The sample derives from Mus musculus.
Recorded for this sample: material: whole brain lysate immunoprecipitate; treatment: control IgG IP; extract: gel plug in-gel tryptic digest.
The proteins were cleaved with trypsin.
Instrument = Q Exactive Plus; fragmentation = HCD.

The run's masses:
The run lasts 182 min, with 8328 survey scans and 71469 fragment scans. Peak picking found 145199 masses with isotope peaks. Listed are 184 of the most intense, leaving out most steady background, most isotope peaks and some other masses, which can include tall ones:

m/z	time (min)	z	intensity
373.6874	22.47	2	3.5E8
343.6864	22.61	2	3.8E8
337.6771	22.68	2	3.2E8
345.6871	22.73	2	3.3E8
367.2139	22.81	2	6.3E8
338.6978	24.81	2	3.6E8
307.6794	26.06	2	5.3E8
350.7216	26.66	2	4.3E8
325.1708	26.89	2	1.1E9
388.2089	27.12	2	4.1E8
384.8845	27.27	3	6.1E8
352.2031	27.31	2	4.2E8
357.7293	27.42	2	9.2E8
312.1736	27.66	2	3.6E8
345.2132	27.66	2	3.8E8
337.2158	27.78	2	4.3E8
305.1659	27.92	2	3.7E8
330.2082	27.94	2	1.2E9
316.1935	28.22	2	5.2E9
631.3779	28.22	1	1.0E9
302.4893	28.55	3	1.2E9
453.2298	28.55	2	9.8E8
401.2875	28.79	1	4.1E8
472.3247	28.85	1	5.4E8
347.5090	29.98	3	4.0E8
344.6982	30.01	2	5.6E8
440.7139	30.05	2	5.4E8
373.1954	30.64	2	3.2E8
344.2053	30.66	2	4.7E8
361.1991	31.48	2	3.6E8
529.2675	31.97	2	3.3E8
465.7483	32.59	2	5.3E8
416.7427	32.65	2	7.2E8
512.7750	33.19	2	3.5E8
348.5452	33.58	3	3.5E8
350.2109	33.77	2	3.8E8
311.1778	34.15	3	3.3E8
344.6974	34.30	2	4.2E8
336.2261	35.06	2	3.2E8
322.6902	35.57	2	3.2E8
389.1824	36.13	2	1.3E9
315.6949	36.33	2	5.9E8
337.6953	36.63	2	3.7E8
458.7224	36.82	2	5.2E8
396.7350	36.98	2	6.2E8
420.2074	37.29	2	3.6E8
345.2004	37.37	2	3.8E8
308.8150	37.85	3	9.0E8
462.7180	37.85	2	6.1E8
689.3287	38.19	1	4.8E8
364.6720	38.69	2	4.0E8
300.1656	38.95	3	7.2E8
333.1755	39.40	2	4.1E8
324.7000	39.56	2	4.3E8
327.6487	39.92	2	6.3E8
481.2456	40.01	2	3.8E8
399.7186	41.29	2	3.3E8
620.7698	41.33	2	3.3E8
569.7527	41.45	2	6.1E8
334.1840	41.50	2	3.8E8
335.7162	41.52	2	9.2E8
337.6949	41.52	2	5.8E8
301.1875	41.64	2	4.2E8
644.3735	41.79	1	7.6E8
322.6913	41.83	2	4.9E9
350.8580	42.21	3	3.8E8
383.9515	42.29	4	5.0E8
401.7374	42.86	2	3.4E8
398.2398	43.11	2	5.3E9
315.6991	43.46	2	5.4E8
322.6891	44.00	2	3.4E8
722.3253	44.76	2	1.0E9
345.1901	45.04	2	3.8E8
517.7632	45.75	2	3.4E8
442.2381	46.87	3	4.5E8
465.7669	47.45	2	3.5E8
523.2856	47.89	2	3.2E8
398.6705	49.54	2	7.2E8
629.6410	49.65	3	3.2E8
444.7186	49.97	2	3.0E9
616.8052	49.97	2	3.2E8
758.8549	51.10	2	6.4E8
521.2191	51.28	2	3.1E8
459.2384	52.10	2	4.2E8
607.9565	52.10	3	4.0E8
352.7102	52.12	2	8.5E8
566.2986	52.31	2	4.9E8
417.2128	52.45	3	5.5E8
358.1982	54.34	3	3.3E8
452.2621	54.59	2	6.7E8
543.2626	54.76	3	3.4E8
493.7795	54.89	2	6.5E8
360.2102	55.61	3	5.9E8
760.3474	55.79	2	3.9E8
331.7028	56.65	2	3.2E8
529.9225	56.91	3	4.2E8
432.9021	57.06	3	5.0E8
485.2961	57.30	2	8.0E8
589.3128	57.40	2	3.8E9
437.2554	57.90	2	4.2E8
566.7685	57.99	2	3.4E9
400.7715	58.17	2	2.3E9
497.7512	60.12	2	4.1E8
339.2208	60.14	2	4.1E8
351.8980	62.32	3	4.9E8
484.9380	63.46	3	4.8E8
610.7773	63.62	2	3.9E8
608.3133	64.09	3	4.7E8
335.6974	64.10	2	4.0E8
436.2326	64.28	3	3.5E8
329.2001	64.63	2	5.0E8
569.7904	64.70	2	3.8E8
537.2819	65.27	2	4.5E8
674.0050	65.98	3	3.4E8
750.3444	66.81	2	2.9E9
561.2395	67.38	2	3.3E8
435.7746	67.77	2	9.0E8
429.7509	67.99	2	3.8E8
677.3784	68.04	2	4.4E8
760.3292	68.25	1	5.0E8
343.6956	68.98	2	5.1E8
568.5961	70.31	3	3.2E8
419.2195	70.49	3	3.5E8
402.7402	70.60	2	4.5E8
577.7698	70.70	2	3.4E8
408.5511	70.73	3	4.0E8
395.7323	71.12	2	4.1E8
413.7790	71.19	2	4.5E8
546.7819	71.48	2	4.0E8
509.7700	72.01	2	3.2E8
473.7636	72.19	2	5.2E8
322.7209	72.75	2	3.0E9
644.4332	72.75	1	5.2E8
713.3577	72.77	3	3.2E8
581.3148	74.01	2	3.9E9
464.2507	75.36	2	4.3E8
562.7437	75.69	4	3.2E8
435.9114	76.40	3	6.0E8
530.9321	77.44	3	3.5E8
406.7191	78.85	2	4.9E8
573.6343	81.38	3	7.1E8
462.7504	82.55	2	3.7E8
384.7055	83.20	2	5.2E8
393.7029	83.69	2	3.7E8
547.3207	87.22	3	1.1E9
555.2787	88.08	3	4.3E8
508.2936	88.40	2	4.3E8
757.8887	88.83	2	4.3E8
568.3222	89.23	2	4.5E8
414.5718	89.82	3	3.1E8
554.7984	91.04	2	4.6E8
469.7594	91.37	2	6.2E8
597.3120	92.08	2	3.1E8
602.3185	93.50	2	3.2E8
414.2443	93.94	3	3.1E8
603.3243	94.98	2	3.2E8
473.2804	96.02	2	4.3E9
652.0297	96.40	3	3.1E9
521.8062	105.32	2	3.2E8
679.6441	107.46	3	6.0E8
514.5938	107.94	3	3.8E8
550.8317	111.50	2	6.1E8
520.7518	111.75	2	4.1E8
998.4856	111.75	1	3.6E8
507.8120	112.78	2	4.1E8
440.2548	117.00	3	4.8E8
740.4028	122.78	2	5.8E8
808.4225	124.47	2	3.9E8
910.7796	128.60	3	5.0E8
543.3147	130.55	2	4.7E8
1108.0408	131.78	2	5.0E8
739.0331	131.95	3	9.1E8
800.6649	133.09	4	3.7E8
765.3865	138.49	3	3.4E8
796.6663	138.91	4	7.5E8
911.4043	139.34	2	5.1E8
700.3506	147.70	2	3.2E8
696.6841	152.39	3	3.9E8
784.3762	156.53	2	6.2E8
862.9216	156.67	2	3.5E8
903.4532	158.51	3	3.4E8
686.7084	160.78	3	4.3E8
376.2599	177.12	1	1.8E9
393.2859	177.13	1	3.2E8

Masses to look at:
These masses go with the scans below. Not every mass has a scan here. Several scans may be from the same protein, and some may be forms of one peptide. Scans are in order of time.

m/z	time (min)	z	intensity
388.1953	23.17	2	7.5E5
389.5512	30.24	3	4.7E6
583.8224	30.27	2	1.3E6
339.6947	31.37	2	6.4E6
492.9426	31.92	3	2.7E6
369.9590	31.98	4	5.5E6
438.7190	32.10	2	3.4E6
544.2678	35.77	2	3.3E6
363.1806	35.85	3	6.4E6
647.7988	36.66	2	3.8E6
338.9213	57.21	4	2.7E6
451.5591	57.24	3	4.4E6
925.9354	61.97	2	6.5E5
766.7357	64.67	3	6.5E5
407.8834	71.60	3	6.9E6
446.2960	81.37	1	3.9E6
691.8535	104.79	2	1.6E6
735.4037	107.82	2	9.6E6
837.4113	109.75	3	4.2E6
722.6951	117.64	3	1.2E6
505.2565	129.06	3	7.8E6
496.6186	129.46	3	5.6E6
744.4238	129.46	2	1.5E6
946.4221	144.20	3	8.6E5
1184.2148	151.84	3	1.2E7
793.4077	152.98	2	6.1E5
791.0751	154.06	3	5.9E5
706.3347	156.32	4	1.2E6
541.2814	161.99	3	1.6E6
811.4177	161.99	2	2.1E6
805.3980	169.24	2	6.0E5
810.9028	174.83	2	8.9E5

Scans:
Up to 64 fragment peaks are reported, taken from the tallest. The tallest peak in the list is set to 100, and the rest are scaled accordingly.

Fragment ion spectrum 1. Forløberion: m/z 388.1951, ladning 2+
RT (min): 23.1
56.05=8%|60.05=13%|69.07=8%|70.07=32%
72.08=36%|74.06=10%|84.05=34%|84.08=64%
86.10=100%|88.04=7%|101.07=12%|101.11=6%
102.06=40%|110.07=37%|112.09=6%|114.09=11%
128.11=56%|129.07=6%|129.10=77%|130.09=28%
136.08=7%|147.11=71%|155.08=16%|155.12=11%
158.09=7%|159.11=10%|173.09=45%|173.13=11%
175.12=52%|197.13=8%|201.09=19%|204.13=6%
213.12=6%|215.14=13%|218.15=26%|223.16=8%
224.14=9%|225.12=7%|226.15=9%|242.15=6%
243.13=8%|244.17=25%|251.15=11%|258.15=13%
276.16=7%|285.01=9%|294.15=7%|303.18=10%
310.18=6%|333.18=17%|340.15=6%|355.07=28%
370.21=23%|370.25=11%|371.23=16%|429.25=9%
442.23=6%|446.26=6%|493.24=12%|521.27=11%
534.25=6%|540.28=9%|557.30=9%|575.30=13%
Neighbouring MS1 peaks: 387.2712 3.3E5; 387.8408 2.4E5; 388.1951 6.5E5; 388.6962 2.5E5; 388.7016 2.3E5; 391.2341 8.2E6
Sequences that fit:
- AEEIDAK	0.85
Protein: V-type proton ATPase subunit E 1 (Atp6v1e1, P50518) (or a close relative)
Assignments:
y1 147.11
y2 218.15
y3 333.18
y4 446.26
y5 575.30
b2 201.09
y1-H2O 129.10
y1-NH3 130.09
y5-H2O 557.30
a2 173.09
imm. E-H2O 84.05
imm. K-NH3 84.08
imm. L/I 86.10
imm. D 88.04
imm. K 101.11
imm. E 102.06

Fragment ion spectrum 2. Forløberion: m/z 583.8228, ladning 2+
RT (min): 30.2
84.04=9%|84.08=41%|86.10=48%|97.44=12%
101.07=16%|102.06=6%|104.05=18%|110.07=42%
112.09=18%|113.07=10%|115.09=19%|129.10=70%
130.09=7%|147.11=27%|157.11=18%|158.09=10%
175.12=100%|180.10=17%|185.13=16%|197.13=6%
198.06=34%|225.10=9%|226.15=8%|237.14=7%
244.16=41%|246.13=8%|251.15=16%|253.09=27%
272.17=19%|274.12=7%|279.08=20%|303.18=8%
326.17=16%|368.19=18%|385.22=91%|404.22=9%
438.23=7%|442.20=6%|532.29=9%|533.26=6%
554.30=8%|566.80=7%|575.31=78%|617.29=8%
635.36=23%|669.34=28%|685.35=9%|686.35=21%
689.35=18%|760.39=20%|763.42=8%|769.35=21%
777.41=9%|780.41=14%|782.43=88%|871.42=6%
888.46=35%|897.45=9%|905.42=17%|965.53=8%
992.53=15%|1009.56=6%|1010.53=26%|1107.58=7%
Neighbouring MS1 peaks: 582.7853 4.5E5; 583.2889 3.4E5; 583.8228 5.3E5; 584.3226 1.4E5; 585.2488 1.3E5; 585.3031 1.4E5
Sequences that fit:
- RLDIHQGTAR	0.99
Protein: EF-hand domain-containing protein D1 (Efhd1, Q9D4J1)
Assignments:
y1 175.12
y4 404.22
y5 532.29
y6 669.34
y7 782.43
y8 897.45
y9 1010.53
b3 385.22
b5 635.36
b6 763.42
b9 992.53
y1-H2O 157.11
y1-NH3 158.09
y6-H2O²⁺ 326.17
b3-NH3 368.19
p-NH3²⁺ 575.31
IH internal 251.15
imm. Q-NH3 84.04
imm. L/I 86.10
imm. Q 101.07
imm. H 110.07
imm. R-NH3 112.09

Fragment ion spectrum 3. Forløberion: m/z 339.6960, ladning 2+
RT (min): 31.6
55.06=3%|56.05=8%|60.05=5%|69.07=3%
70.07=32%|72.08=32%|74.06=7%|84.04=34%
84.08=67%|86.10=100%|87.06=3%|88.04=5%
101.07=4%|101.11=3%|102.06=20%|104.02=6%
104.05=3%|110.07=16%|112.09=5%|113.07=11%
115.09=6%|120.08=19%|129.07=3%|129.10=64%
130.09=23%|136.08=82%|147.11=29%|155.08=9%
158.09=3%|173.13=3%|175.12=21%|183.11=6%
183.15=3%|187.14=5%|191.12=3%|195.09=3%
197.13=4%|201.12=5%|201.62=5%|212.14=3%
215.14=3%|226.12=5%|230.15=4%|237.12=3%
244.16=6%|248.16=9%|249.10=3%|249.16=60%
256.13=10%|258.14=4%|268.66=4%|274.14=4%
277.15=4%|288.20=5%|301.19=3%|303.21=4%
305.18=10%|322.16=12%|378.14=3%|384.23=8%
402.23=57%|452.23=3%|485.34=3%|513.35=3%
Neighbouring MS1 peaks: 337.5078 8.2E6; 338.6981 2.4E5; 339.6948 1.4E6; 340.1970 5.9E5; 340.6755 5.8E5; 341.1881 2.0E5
Sequences that fit: no reliable match

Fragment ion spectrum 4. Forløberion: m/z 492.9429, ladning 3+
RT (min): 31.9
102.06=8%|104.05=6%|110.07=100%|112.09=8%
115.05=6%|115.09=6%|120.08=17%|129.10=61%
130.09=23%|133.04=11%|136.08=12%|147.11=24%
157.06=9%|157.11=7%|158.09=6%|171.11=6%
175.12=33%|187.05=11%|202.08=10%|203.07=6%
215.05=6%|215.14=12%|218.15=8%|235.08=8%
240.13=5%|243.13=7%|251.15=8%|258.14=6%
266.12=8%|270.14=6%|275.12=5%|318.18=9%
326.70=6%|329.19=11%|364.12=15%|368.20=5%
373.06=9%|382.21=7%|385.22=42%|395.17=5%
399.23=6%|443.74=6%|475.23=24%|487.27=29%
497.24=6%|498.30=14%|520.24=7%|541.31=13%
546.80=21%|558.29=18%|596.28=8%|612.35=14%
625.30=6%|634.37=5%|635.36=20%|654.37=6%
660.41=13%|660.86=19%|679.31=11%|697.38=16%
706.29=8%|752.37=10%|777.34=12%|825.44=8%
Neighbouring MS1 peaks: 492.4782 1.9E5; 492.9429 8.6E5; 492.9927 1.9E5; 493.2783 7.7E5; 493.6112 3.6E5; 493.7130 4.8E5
Against scan 2, this peptide measures about 310.18 Da heavier. Recurring here: that scan's b3, b5 and y1.
Sequences that fit:
- RLDIHQGTARPGR	0.99
Protein: EF-hand domain-containing protein D1 (Efhd1, Q9D4J1)
Assignments:
y1 175.12
y3 329.19
y10²⁺ 546.80
y12²⁺ 660.86
b3 385.22
b4 498.30
b5 635.36
b5²⁺ 318.18
b6²⁺ 382.21
y1-H2O 157.11
y1-NH3 158.09
y7-NH3 697.38
y8-NH3 825.44
b3-NH3 368.20
p-NH3³⁺ 487.27
imm. H 110.07
imm. R-NH3 112.09

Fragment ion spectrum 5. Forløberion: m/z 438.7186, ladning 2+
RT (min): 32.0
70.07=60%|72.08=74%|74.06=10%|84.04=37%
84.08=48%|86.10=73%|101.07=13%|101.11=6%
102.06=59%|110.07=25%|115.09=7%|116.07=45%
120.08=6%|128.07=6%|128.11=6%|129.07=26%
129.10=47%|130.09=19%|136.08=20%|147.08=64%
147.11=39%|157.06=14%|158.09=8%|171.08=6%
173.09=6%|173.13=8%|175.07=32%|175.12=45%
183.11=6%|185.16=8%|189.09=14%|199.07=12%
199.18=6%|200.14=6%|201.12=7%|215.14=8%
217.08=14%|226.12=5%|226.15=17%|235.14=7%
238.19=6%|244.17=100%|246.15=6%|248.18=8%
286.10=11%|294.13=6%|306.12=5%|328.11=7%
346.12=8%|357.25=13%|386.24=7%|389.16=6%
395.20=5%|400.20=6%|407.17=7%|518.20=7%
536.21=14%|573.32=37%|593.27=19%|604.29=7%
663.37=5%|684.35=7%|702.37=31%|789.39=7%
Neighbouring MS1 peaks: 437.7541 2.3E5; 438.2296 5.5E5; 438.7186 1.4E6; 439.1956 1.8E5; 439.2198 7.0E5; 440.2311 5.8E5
Sequences that fit:
- SSESELPK	0.99
Protein: Centrosomal protein of 170 kDa (Cep170, Q6A065)
Assignments:
y1 147.11
y2 244.17
y3 357.25
y5 573.32
y6 702.37
y7²⁺ 395.20
b2 175.07
y1-H2O 129.10
y1-NH3 130.09
y2-H2O 226.15
y6-H2O 684.35
b2-H2O 157.06
b3-H2O 286.10
a2 147.08
SE-CO internal 189.09
SE-H2O internal 199.07
SE internal 217.08
ESE-H2O internal 328.11
ESE internal 346.12
imm. P 70.07
imm. E-H2O 84.04
imm. K-NH3 84.08
imm. L/I 86.10
imm. K 101.11
imm. E 102.06

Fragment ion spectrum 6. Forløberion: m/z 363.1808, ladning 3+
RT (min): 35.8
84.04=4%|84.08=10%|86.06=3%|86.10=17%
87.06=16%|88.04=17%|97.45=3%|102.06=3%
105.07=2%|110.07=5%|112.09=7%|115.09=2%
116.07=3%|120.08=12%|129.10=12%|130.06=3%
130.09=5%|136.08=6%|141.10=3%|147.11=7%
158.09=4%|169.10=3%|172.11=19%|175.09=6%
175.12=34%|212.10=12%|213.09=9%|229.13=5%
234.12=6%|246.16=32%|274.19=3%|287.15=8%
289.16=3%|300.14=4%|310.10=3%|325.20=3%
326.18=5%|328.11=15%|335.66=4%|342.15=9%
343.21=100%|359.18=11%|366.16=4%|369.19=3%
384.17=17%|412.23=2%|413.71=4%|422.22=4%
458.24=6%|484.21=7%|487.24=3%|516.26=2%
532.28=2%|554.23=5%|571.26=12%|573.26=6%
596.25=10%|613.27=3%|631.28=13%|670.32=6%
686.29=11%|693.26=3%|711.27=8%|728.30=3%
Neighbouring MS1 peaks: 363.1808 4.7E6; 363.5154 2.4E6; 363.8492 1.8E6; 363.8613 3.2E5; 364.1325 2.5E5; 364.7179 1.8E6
Sequences that fit:
- NFRPDDPAR	0.99
Protein: Dynamin-1 (Dnm1, P39053)
Assignments:
y1 175.12
y2 246.16
y3 343.21
y3²⁺ 172.11
y4 458.24
y5 573.26
y6 670.32
y6²⁺ 335.66
y7²⁺ 413.71
y8²⁺ 487.24
y1-NH3 158.09
y2-NH3 229.13
y3-H2O 325.20
y3-NH3 326.18
b5-NH3 613.27
b6-NH3 728.30
a1 87.06
a2 234.12
PA-CO internal 141.10
PA internal 169.10
PD internal 213.09
PDD internal 328.11
RPD internal 369.19
RPDD internal 484.21
FRPD internal 516.26
imm. D 88.04
imm. R-NH3 112.09
imm. F 120.08

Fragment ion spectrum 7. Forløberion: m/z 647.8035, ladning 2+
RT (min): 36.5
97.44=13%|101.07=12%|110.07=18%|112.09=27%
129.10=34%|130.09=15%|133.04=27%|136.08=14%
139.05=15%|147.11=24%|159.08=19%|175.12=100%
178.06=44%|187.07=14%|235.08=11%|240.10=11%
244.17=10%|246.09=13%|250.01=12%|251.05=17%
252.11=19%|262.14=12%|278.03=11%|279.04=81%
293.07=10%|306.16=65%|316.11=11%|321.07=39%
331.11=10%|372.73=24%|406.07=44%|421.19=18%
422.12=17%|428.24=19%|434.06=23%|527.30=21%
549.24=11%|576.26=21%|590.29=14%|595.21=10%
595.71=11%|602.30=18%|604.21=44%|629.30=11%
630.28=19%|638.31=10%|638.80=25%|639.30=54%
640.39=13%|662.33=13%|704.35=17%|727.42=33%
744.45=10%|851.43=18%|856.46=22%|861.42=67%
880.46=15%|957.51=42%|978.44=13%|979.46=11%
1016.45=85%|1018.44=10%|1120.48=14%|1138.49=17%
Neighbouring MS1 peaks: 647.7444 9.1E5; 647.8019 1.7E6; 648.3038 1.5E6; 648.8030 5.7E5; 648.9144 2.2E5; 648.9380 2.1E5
Sequences that fit: unassigned

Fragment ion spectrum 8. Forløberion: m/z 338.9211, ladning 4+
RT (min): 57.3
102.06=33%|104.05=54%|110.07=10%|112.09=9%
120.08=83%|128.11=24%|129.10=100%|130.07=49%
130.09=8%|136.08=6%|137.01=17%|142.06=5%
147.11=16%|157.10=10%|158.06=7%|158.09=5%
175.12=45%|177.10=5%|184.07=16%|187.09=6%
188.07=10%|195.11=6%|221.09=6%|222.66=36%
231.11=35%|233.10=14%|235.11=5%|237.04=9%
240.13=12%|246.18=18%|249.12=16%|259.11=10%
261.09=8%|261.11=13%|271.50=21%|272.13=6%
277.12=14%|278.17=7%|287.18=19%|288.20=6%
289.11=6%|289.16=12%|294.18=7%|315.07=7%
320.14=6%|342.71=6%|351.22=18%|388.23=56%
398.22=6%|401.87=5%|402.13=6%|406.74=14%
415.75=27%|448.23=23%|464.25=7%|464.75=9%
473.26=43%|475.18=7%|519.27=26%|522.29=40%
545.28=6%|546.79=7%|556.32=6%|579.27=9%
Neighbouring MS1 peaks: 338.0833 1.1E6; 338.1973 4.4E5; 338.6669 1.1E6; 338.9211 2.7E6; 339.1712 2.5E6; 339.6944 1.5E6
Sequences that fit:
- MEFDEKELRR	0.99
Protein: Dynamin-1 (Dnm1, P39053)
Assignments:
y1 175.12
y3²⁺ 222.66
y4²⁺ 287.18
y5²⁺ 351.22
y6²⁺ 415.75
y7²⁺ 473.26
y8²⁺ 546.79
b2 261.09
y1-NH3 158.09
y4-NH3 556.32
y4-H2O²⁺ 278.17
y5-NH3²⁺ 342.71
y6-H2O²⁺ 406.74
y7-H2O²⁺ 464.25
y7-NH3²⁺ 464.75
a2 233.10
imm. E 102.06
imm. M 104.05
imm. R-NH3 112.09
imm. F 120.08

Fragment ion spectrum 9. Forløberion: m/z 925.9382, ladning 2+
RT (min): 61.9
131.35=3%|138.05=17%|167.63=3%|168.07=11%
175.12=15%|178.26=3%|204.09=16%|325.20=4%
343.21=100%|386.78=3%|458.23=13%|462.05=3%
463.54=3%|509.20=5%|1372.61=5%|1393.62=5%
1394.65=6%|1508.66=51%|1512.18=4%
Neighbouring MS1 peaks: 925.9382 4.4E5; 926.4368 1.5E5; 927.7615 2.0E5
Relative to scan 6, this peptide measures about 763.34 Da heavier. The peaks in common include that scan's y1, y3 and y4.
Sequences that fit:
- EVDEYKNFRPDDPAR	0.60
Protein: Dynamin-1 (Dnm1, P39053), if the peptide is right
Assignments:
y1 175.12
y3 343.21
y4 458.23
b11 1393.62
b12 1508.66
y3-H2O 325.20

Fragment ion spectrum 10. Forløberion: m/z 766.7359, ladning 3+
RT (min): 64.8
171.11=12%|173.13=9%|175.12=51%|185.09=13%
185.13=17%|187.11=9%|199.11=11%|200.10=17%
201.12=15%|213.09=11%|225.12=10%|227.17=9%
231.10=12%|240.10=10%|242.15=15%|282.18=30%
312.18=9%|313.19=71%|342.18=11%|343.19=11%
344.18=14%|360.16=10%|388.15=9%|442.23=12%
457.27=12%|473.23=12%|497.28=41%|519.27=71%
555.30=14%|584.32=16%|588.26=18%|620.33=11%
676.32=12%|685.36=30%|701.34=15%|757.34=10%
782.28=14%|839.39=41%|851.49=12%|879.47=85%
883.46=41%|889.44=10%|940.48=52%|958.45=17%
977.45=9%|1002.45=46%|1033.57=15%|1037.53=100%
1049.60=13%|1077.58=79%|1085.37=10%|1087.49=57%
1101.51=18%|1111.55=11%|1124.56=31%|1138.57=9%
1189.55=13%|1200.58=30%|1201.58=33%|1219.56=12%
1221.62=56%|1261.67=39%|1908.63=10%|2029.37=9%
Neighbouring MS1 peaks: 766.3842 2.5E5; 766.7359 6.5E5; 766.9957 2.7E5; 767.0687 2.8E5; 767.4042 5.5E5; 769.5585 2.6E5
Sequences that fit:
- AAQGARPGGLPTPSPGPTTSPGPAR	0.90
Protein: Tetratricopeptide repeat protein 9B (Ttc9b, Q9D6E4)
Assignments:
y1 175.12
y5 497.28
y6 584.32
y7 685.36
y7²⁺ 343.19
y9 883.46
y9²⁺ 442.23
y10 940.48
y11 1037.53
y11²⁺ 519.27
y12 1124.56
y13 1221.62
b6 555.30
b10 879.47
b12 1077.58
b14 1261.67
GL internal 171.11
PS internal 185.09
PT internal 199.11
AQ internal 200.10

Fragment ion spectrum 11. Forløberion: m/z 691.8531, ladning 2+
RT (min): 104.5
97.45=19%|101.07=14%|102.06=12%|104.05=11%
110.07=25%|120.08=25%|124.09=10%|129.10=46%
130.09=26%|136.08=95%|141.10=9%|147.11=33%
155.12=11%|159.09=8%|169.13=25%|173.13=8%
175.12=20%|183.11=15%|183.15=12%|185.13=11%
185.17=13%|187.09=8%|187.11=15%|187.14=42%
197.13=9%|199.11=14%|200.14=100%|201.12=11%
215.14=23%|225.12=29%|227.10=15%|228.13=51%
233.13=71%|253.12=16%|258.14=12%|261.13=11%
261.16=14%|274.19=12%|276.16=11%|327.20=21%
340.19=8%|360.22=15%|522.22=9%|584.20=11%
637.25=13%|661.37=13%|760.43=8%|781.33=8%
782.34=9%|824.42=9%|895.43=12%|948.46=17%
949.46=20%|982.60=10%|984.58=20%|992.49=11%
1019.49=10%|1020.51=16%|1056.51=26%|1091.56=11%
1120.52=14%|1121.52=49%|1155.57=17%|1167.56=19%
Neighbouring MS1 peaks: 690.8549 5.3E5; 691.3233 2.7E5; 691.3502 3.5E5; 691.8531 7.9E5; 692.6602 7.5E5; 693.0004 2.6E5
Sequences that fit:
- NLVDSYM(+15.99)AIVNK	0.90
Protein: Dynamin-1 (Dnm1, P39053)
Assignments:
y1 147.11
y2 261.16
y3 360.22
y9 1056.51
y10 1155.57
b2 228.13
b3 327.20
y1-H2O 129.10
y1-NH3 130.09
a2 200.14
imm. M 104.05
imm. Y 136.08

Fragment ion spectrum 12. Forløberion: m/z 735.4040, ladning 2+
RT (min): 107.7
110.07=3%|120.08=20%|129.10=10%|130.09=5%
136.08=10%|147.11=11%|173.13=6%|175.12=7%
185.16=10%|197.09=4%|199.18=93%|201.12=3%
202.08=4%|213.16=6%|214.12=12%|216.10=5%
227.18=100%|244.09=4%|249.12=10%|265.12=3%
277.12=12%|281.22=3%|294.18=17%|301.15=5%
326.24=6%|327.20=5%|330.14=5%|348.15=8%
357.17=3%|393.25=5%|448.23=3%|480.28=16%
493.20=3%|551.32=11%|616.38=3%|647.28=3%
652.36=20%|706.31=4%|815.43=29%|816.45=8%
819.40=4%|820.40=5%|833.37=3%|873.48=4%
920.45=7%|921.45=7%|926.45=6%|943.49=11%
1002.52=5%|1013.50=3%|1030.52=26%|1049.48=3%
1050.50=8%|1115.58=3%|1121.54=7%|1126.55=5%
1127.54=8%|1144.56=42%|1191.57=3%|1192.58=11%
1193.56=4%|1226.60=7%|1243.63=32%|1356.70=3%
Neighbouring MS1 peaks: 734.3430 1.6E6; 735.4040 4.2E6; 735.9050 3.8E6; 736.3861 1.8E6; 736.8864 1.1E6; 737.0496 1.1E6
Sequences that fit:
- ILVNSQYTASVFK	0.99
Protein: Alpha-1,3/1,6-mannosyltransferase ALG2 (Alg2, Q9DBE8)
Assignments:
y1 147.11
y2 294.18
y3 393.25
y4 480.28
y5 551.32
y6 652.36
y7 815.43
y8 943.49
y9 1030.52
y10 1144.56
y11 1243.63
b2 227.18
b3 326.24
y1-H2O 129.10
y1-NH3 130.09
y9-NH3 1013.50
y10-H2O 1126.55
y10-NH3 1127.54
y11-NH3 1226.60
a2 199.18
LV-CO internal 185.16
NS internal 202.08
LV internal 213.16
VN internal 214.12
SQ internal 216.10
YT internal 265.12
VNS internal 301.15
LVN internal 327.20
NSQ internal 330.14
NSQY internal 493.20
imm. F 120.08
imm. Y 136.08

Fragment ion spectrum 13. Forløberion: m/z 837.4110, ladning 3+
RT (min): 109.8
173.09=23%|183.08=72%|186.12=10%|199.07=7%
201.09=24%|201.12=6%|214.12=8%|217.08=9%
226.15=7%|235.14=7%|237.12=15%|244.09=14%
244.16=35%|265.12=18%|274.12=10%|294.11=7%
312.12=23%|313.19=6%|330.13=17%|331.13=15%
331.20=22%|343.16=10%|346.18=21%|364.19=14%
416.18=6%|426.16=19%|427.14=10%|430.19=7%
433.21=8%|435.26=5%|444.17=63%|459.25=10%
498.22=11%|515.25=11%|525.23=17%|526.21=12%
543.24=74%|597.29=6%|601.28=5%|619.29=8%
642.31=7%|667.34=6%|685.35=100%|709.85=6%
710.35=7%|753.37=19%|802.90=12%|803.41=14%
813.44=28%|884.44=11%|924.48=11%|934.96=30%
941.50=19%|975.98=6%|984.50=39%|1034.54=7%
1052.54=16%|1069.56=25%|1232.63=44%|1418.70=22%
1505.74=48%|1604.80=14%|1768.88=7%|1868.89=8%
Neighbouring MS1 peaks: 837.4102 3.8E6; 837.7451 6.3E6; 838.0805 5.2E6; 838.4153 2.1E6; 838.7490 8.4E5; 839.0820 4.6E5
Sequences that fit:
- (+42.01)-ASENVVTYVSWYQQKPEQSPK	0.75
Protein: Ig kappa chain V-V region MOPC 21 (P01634), if the peptide is right
Assignments:
y2 244.16
y3 331.20
y4 459.25
y6 685.35
y7 813.44
y8 941.50
y9 1069.56
y10 1232.63
y11 1418.70
y11²⁺ 709.85
y12 1505.74
y12²⁺ 753.37
y13 1604.80
y13²⁺ 802.90
y14²⁺ 884.44
y15²⁺ 934.96
y16²⁺ 984.50
b2 201.09
b3 330.13
b4 444.17
b5 543.24
b6 642.31
y2-H2O 226.15
y3-H2O 313.19
y6-H2O 667.34
y8-NH3 924.48
y9-NH3 1052.54
y16-NH3²⁺ 975.98
b2-H2O 183.08
b3-H2O 312.12
b4-H2O 426.16
b4-NH3 427.14
b5-H2O 525.23
b5-NH3 526.21
a2 173.09
a4 416.18
a5 515.25
NV-CO internal 186.12
SE-H2O internal 199.07
VT internal 201.12
NV internal 214.12
SE internal 217.08
TY-CO internal 237.12
EN internal 244.09
TY internal 265.12
SW internal 274.12
SEN internal 331.13
ENV internal 343.16
VTY-H2O internal 346.18
VTY internal 364.19
SENV internal 430.19
y11²⁺ isotope 710.35
y13²⁺ isotope 803.41

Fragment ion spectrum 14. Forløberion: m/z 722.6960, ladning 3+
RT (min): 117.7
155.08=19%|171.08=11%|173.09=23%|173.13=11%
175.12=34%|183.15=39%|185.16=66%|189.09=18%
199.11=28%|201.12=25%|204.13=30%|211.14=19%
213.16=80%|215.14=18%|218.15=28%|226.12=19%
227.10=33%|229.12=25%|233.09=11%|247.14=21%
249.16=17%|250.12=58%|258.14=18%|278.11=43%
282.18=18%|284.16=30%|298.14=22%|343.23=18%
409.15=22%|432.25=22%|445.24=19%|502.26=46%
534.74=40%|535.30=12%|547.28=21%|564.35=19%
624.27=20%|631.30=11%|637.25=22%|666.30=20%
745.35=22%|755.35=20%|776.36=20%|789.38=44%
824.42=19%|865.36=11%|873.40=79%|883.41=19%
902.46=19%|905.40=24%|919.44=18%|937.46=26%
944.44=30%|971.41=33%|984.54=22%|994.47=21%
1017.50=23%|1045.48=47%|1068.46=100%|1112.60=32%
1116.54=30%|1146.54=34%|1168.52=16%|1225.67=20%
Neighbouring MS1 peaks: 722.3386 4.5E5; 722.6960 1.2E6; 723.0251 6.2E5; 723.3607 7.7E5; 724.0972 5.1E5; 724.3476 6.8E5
Sequences that fit:
- STLSATSAFAIATAGANEGPSNK	0.90
Protein: Ras-specific guanine nucleotide-releasing factor 1 (Rasgrf1, P27671)
Assignments:
y4 445.24
y5 502.26
y6 631.30
y7 745.35
y9 873.40
y10 944.44
y11 1045.48
y12 1116.54
b2 189.09
b10 937.46
b2-H2O 171.08
b3-H2O 284.16
b10-H2O 919.44

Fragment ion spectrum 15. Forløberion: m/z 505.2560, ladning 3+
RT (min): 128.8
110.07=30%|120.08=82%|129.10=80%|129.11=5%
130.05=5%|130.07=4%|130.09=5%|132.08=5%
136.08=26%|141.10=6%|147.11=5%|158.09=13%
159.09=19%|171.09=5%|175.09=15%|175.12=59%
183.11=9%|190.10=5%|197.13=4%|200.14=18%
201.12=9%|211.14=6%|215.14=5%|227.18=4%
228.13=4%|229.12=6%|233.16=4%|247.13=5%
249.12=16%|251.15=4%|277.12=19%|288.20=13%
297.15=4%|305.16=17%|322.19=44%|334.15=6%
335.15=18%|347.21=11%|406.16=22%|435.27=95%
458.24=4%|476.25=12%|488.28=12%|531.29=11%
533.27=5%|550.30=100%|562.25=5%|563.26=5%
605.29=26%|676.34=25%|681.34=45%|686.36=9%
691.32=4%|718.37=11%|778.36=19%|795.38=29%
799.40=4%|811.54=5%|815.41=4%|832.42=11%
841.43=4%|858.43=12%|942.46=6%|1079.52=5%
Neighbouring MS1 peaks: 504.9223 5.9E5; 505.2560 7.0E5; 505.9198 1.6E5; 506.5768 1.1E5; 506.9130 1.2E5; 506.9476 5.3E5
Sequences that fit: no peptide assigned

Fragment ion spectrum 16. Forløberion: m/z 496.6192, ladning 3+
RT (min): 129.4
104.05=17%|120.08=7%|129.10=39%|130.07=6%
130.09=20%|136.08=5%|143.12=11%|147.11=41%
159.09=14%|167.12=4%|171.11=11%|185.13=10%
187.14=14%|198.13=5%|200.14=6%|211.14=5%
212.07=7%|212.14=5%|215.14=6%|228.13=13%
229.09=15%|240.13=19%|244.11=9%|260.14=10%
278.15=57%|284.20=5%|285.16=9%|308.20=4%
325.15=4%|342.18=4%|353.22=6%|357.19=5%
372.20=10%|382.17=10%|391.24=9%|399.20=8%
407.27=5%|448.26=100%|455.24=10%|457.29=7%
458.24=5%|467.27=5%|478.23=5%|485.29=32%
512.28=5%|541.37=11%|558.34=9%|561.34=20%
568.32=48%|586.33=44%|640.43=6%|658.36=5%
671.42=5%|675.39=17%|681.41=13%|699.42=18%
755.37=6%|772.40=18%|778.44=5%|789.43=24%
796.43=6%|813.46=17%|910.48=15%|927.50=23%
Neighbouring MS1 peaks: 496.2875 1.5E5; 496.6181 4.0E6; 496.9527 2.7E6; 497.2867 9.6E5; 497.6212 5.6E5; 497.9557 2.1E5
Sequences that fit:
- KGWLTINNIGIMK	0.99
Protein: Dynamin-1 (Dnm1, P39053)
Assignments:
y1 147.11
y2 278.15
y3 391.24
y4 448.26
y5 561.34
y6 675.39
y7 789.43
b3 372.20
b4 485.29
b5 586.33
b6 699.42
b7 813.46
b8 927.50
y1-H2O 129.10
y1-NH3 130.09
y2-H2O 260.14
y6-NH3 658.36
y7-NH3 772.40
b5-H2O 568.32
b5-NH3²⁺ 285.16
b6-H2O 681.41
b7-NH3 796.43
b8-NH3 910.48
b9-NH3²⁺ 512.28
a4 457.29
a5 558.34
a6 671.42
IG-CO internal 143.12
IG internal 171.11
LT-CO internal 187.14
IN-CO internal 200.14
LT internal 215.14
IN internal 228.13
NN internal 229.09
GW internal 244.11
IGI internal 284.20
INN internal 342.18
GWL internal 357.19
NNIG internal 399.20
GWLT internal 458.24
imm. M 104.05
imm. W 159.09

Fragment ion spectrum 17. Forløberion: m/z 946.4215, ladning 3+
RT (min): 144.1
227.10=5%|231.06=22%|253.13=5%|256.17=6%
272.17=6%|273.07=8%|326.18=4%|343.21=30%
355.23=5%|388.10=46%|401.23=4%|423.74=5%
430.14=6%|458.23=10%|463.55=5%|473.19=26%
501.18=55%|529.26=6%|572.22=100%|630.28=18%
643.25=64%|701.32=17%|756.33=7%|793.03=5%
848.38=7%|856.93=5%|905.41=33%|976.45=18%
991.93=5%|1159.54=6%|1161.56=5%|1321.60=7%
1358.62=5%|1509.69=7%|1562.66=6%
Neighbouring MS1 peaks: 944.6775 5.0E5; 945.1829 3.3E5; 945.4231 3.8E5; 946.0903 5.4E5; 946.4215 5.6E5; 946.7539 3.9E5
Sequences that fit:
- C(+57.02)PGDAAAGDGDGDEDEDRPAGPRAPPLR picked at isotope +3	0.55
Protein: Chondroadherin-like protein (Chadl, E9Q7T7), if the peptide is right
Assignments:
y6²⁺ 355.23
b4 430.14
b5 501.18
b6 572.22
b7 643.25
a5 473.19

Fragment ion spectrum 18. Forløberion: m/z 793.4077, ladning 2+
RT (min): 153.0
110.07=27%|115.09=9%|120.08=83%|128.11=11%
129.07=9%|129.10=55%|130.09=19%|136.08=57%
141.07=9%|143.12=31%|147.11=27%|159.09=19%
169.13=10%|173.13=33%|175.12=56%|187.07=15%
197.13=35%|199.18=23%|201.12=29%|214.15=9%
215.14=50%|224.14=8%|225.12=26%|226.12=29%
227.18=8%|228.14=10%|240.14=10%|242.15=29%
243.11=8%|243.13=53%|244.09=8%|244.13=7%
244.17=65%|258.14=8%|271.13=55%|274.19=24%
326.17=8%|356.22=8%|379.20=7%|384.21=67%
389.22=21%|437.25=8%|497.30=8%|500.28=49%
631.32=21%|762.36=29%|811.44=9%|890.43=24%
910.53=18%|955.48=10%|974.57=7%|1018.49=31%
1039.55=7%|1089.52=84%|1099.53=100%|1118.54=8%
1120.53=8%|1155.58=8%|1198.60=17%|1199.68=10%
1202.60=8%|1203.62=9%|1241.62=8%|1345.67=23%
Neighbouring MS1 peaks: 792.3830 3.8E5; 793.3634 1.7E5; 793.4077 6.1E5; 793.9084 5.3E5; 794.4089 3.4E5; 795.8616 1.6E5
Sequences that fit:
- (+42.01)-LDLIAQQMMPEVR	0.85
Protein: V-type proton ATPase subunit E 1 (Atp6v1e1, P50518)
Assignments:
y1 175.12
y2 274.19
y4 500.28
y5 631.32
y6 762.36
y7 890.43
y8 1018.49
y9 1089.52
y10 1202.60
b2 271.13
b3 384.21
b4 497.30
a1 128.11
a2 243.13
a3 356.22
PEV internal 326.17

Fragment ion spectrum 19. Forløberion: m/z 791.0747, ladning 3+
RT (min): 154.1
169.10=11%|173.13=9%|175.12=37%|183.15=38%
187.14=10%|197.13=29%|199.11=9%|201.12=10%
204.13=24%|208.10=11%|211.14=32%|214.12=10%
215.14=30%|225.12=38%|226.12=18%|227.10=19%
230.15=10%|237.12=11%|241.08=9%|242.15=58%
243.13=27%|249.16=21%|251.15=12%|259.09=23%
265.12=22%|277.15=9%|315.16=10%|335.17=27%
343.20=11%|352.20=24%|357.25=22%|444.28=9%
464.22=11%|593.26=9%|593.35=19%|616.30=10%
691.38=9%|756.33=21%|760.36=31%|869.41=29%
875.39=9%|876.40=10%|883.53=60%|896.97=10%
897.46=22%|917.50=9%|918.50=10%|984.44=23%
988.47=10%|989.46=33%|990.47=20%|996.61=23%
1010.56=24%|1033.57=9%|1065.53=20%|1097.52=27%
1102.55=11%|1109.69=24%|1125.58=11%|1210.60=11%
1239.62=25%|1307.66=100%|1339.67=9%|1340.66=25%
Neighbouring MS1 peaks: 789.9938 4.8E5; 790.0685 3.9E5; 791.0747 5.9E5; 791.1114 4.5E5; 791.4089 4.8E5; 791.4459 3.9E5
Sequences that fit:
- IQTYLESTKPIIDLYEEMGK	0.99
Protein: UMP-CMP kinase (Cmpk1, Q9DBP5)
Assignments:
y2 204.13
y3 335.17
y4 464.22
y5 593.26
y6 756.33
y7 869.41
y8 984.44
y9 1097.52
y10 1210.60
y11 1307.66
y18²⁺ 1065.53
b2 242.15
b3 343.20
b2-NH3 225.12

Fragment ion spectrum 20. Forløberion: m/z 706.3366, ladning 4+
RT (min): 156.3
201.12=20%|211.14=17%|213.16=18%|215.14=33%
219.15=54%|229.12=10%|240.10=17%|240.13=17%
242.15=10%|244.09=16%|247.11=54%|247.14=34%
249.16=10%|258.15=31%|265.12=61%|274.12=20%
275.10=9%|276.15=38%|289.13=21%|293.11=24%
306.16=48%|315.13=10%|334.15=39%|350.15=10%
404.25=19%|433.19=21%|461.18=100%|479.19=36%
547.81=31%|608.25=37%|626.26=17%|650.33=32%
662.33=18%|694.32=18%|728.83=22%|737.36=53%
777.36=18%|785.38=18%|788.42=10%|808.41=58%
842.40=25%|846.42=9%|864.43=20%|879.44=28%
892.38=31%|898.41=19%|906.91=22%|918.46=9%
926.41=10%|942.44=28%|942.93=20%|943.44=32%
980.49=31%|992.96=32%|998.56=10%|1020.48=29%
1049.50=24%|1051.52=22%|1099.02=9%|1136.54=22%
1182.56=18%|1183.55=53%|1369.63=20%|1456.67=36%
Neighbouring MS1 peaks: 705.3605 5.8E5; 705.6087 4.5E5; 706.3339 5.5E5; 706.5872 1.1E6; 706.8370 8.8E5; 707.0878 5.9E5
Sequences that fit:
- EYWFVLTAENLSWYKDDEEKEK	0.99
Protein: Dynamin-1 (Dnm1, P39053)
Assignments:
y2 276.15
y3 404.25
y5 662.33
y6 777.36
y7 892.38
y8 1020.48
y9 1183.55
y10 1369.63
y11 1456.67
y11²⁺ 728.83
y12²⁺ 785.38
y13²⁺ 842.40
y14²⁺ 906.91
y15²⁺ 942.44
y16²⁺ 992.96
y17²⁺ 1049.50
y18²⁺ 1099.02
b2 293.11
b3 479.19
b4 626.26
y2-H2O 258.15
y14-NH3²⁺ 898.41
b2-H2O 275.10
b3-H2O 461.18
b4-H2O 608.25
a2 265.12
LS internal 201.12
VL internal 213.16
LT internal 215.14
FV-CO internal 219.15
EN internal 244.09
FV internal 247.14
SW internal 274.12
WF-CO internal 306.16
AEN internal 315.13
WF internal 334.15
YW internal 350.15

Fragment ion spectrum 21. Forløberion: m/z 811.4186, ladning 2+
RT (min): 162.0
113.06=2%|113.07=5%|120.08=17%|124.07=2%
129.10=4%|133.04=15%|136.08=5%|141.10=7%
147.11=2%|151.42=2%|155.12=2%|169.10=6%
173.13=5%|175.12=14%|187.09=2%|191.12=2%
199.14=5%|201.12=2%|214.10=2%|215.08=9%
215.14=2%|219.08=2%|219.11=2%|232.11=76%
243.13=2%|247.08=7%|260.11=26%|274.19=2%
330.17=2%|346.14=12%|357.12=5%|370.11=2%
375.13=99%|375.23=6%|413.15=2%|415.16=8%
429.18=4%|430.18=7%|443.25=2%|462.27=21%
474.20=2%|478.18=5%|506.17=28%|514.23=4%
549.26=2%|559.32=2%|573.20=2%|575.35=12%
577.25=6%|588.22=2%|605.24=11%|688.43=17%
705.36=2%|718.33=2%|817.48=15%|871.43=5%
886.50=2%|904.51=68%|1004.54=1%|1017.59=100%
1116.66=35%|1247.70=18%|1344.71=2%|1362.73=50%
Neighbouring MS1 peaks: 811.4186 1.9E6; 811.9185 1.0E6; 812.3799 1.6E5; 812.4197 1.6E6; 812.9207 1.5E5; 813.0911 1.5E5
Sequences that fit:
- C(+57.02)VDMVISELISTVR	0.99
Protein: Dynamin-1 (Dnm1, P39053)
Assignments:
y1 175.12
y2 274.19
y3 375.23
y4 462.27
y5 575.35
y6 688.43
y7 817.48
y8 904.51
y9 1017.59
y10 1116.66
y11 1247.70
y12 1362.73
b2 260.11
b3 375.13
b4 506.17
b5 605.24
b6 718.33
y8-H2O 886.50
y12-H2O 1344.71
b3-H2O 357.12
a1 133.04
a2 232.11
a4 478.18
a5 577.25
IS-CO internal 173.13
IS internal 201.12
EL-CO internal 215.14
DM-CO internal 219.08
EL internal 243.13
DM internal 247.08
ISE internal 330.17
VDM internal 346.14
ISEL internal 443.25

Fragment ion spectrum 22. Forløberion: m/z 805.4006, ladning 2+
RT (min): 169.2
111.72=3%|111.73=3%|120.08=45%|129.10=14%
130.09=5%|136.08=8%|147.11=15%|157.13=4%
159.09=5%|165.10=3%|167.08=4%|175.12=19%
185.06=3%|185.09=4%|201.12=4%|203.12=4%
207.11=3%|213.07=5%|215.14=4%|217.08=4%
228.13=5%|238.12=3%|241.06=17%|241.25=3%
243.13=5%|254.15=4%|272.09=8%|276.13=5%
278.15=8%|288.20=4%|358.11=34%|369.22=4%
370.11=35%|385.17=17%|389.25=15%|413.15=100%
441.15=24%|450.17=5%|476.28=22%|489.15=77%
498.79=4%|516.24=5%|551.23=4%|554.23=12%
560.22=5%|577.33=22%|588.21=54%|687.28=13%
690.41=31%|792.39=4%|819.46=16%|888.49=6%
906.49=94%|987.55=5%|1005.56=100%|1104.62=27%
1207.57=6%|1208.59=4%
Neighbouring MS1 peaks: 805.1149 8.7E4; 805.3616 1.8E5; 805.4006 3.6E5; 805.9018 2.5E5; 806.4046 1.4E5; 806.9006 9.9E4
Sequences that fit:
- C(+57.02)VDMVVSELTSTIR	0.99
Protein: a variant or close relative of Dynamin-1 (Dnm1, P39053)
Assignments:
y1 175.12
y2 288.20
y3 389.25
y4 476.28
y5 577.33
y6 690.41
y7 819.46
y8 906.49
y9 1005.56
y10 1104.62
y9-H2O 987.55

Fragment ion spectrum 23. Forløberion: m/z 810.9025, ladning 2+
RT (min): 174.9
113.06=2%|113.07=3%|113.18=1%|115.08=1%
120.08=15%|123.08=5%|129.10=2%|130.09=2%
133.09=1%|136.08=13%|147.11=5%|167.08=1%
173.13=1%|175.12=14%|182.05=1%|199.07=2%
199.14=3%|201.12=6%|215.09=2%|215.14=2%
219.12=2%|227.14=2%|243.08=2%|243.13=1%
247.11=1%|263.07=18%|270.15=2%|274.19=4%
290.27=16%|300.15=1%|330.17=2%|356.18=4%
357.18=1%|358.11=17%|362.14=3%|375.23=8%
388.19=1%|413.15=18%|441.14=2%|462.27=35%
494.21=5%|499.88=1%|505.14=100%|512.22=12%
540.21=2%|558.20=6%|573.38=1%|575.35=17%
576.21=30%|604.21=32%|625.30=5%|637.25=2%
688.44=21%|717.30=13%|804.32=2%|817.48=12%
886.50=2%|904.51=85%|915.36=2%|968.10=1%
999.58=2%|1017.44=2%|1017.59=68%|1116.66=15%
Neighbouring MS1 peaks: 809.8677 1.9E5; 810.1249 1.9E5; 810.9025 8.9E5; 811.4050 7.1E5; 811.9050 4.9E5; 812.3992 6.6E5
Against scan 21, this peptide measures about 1.03 Da lighter. Recurring here: scan 21's y3, y4, y5, y6, y7, y8, y9 and y10. Shifted by that mass: scan 21's b4 to 505.14, b5 to 604.21, b6 to 717.30.
Sequences that fit:
- C(+39.99)VDM(+15.99)VISELISTVR	0.75
Protein: Dynamin-1 (Dnm1, P39053), if the peptide is right
Assignments:
y1 175.12
y2 274.19
y3 375.23
y4 462.27
y5 575.35
y6 688.44
y7 817.48
y8 904.51
y9 1017.59
y10 1116.66
b2 243.08
b3 358.11
b4 505.14
b5 604.21
b6 717.30
b7 804.32
y8-H2O 886.50
y9-H2O 999.58
b4-CH4SO 441.14
b5-CH4SO 540.21
b8-H2O 915.36
a2 215.09
a5 576.21
IS-CO internal 173.13
IS internal 201.12
EL-CO internal 215.14
M(+15.99)V-CO internal 219.12
EL internal 243.13
M(+15.99)V internal 247.11
DM(+15.99) internal 263.07
ISE internal 330.17
VDM(+15.99) internal 362.14

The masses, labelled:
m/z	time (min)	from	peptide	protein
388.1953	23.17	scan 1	AEEIDAK	Atp6v1e1 (or a close relative)
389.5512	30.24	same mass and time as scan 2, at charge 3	RLDIHQGTAR	Efhd1
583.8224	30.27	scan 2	RLDIHQGTAR	Efhd1
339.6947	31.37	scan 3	unknown	-
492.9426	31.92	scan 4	RLDIHQGTARPGR	Efhd1
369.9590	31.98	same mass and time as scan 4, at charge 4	RLDIHQGTARPGR	Efhd1
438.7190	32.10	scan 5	SSESELPK	Cep170
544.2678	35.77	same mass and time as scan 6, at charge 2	NFRPDDPAR	Dnm1
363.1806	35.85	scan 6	NFRPDDPAR	Dnm1
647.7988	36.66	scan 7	unknown	-
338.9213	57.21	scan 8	MEFDEKELRR	Dnm1
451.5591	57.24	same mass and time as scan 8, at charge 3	MEFDEKELRR	Dnm1
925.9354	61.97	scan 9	EVDEYKNFRPDDPAR (uncertain)	Dnm1, if the peptide is right
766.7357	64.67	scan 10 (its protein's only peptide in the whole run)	AAQGARPGGLPTPSPGPTTSPGPAR	Ttc9b (rests on one peptide)
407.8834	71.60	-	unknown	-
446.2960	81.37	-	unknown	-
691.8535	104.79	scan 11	NLVDSYM(+15.99)AIVNK	Dnm1
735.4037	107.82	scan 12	ILVNSQYTASVFK	Alg2
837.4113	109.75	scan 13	(+42.01)-ASENVVTYVSWYQQKPEQSPK (uncertain)	Ig kappa chain V-V region MOPC 21 (P01634), if the peptide is right
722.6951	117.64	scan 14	STLSATSAFAIATAGANEGPSNK	Rasgrf1
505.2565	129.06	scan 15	unknown	-
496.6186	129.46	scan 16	KGWLTINNIGIMK	Dnm1
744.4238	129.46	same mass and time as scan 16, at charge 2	KGWLTINNIGIMK	Dnm1
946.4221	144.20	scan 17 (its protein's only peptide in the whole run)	C(+57.02)PGDAAAGDGDGDEDEDRPAGPRAPPLR picked at isotope +3 (uncertain)	Chadl, if the peptide is right (rests on one peptide)
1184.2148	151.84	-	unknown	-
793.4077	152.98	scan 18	(+42.01)-LDLIAQQMMPEVR	Atp6v1e1
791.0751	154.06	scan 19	IQTYLESTKPIIDLYEEMGK	Cmpk1
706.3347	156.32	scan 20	EYWFVLTAENLSWYKDDEEKEK	Dnm1
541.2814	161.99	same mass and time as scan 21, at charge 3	C(+57.02)VDMVISELISTVR	Dnm1
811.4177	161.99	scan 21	C(+57.02)VDMVISELISTVR	Dnm1
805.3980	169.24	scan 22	C(+57.02)VDMVVSELTSTIR	a variant or close relative of Dnm1
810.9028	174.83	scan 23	C(+39.99)VDM(+15.99)VISELISTVR (uncertain)	Dnm1, if the peptide is right

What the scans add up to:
- Scans 1 and 18: 2 peptides of V-type proton ATPase subunit E 1 (Atp6v1e1, P50518). These scans cover residues 27-33 and 200-212 of its 226 residues. 1 of the peptides could also come from a close relative.
- Scans 2 and 4: 2 peptides of EF-hand domain-containing protein D1 (Efhd1, Q9D4J1). These scans cover residues 63-75 of its 240 residues.
- Scans 6, 8, 11, 16, 20, 21 and 22: 7 peptides of Dynamin-1 (Dnm1, P39053) or of its close relatives. Scans 9 and 23 may belong here too.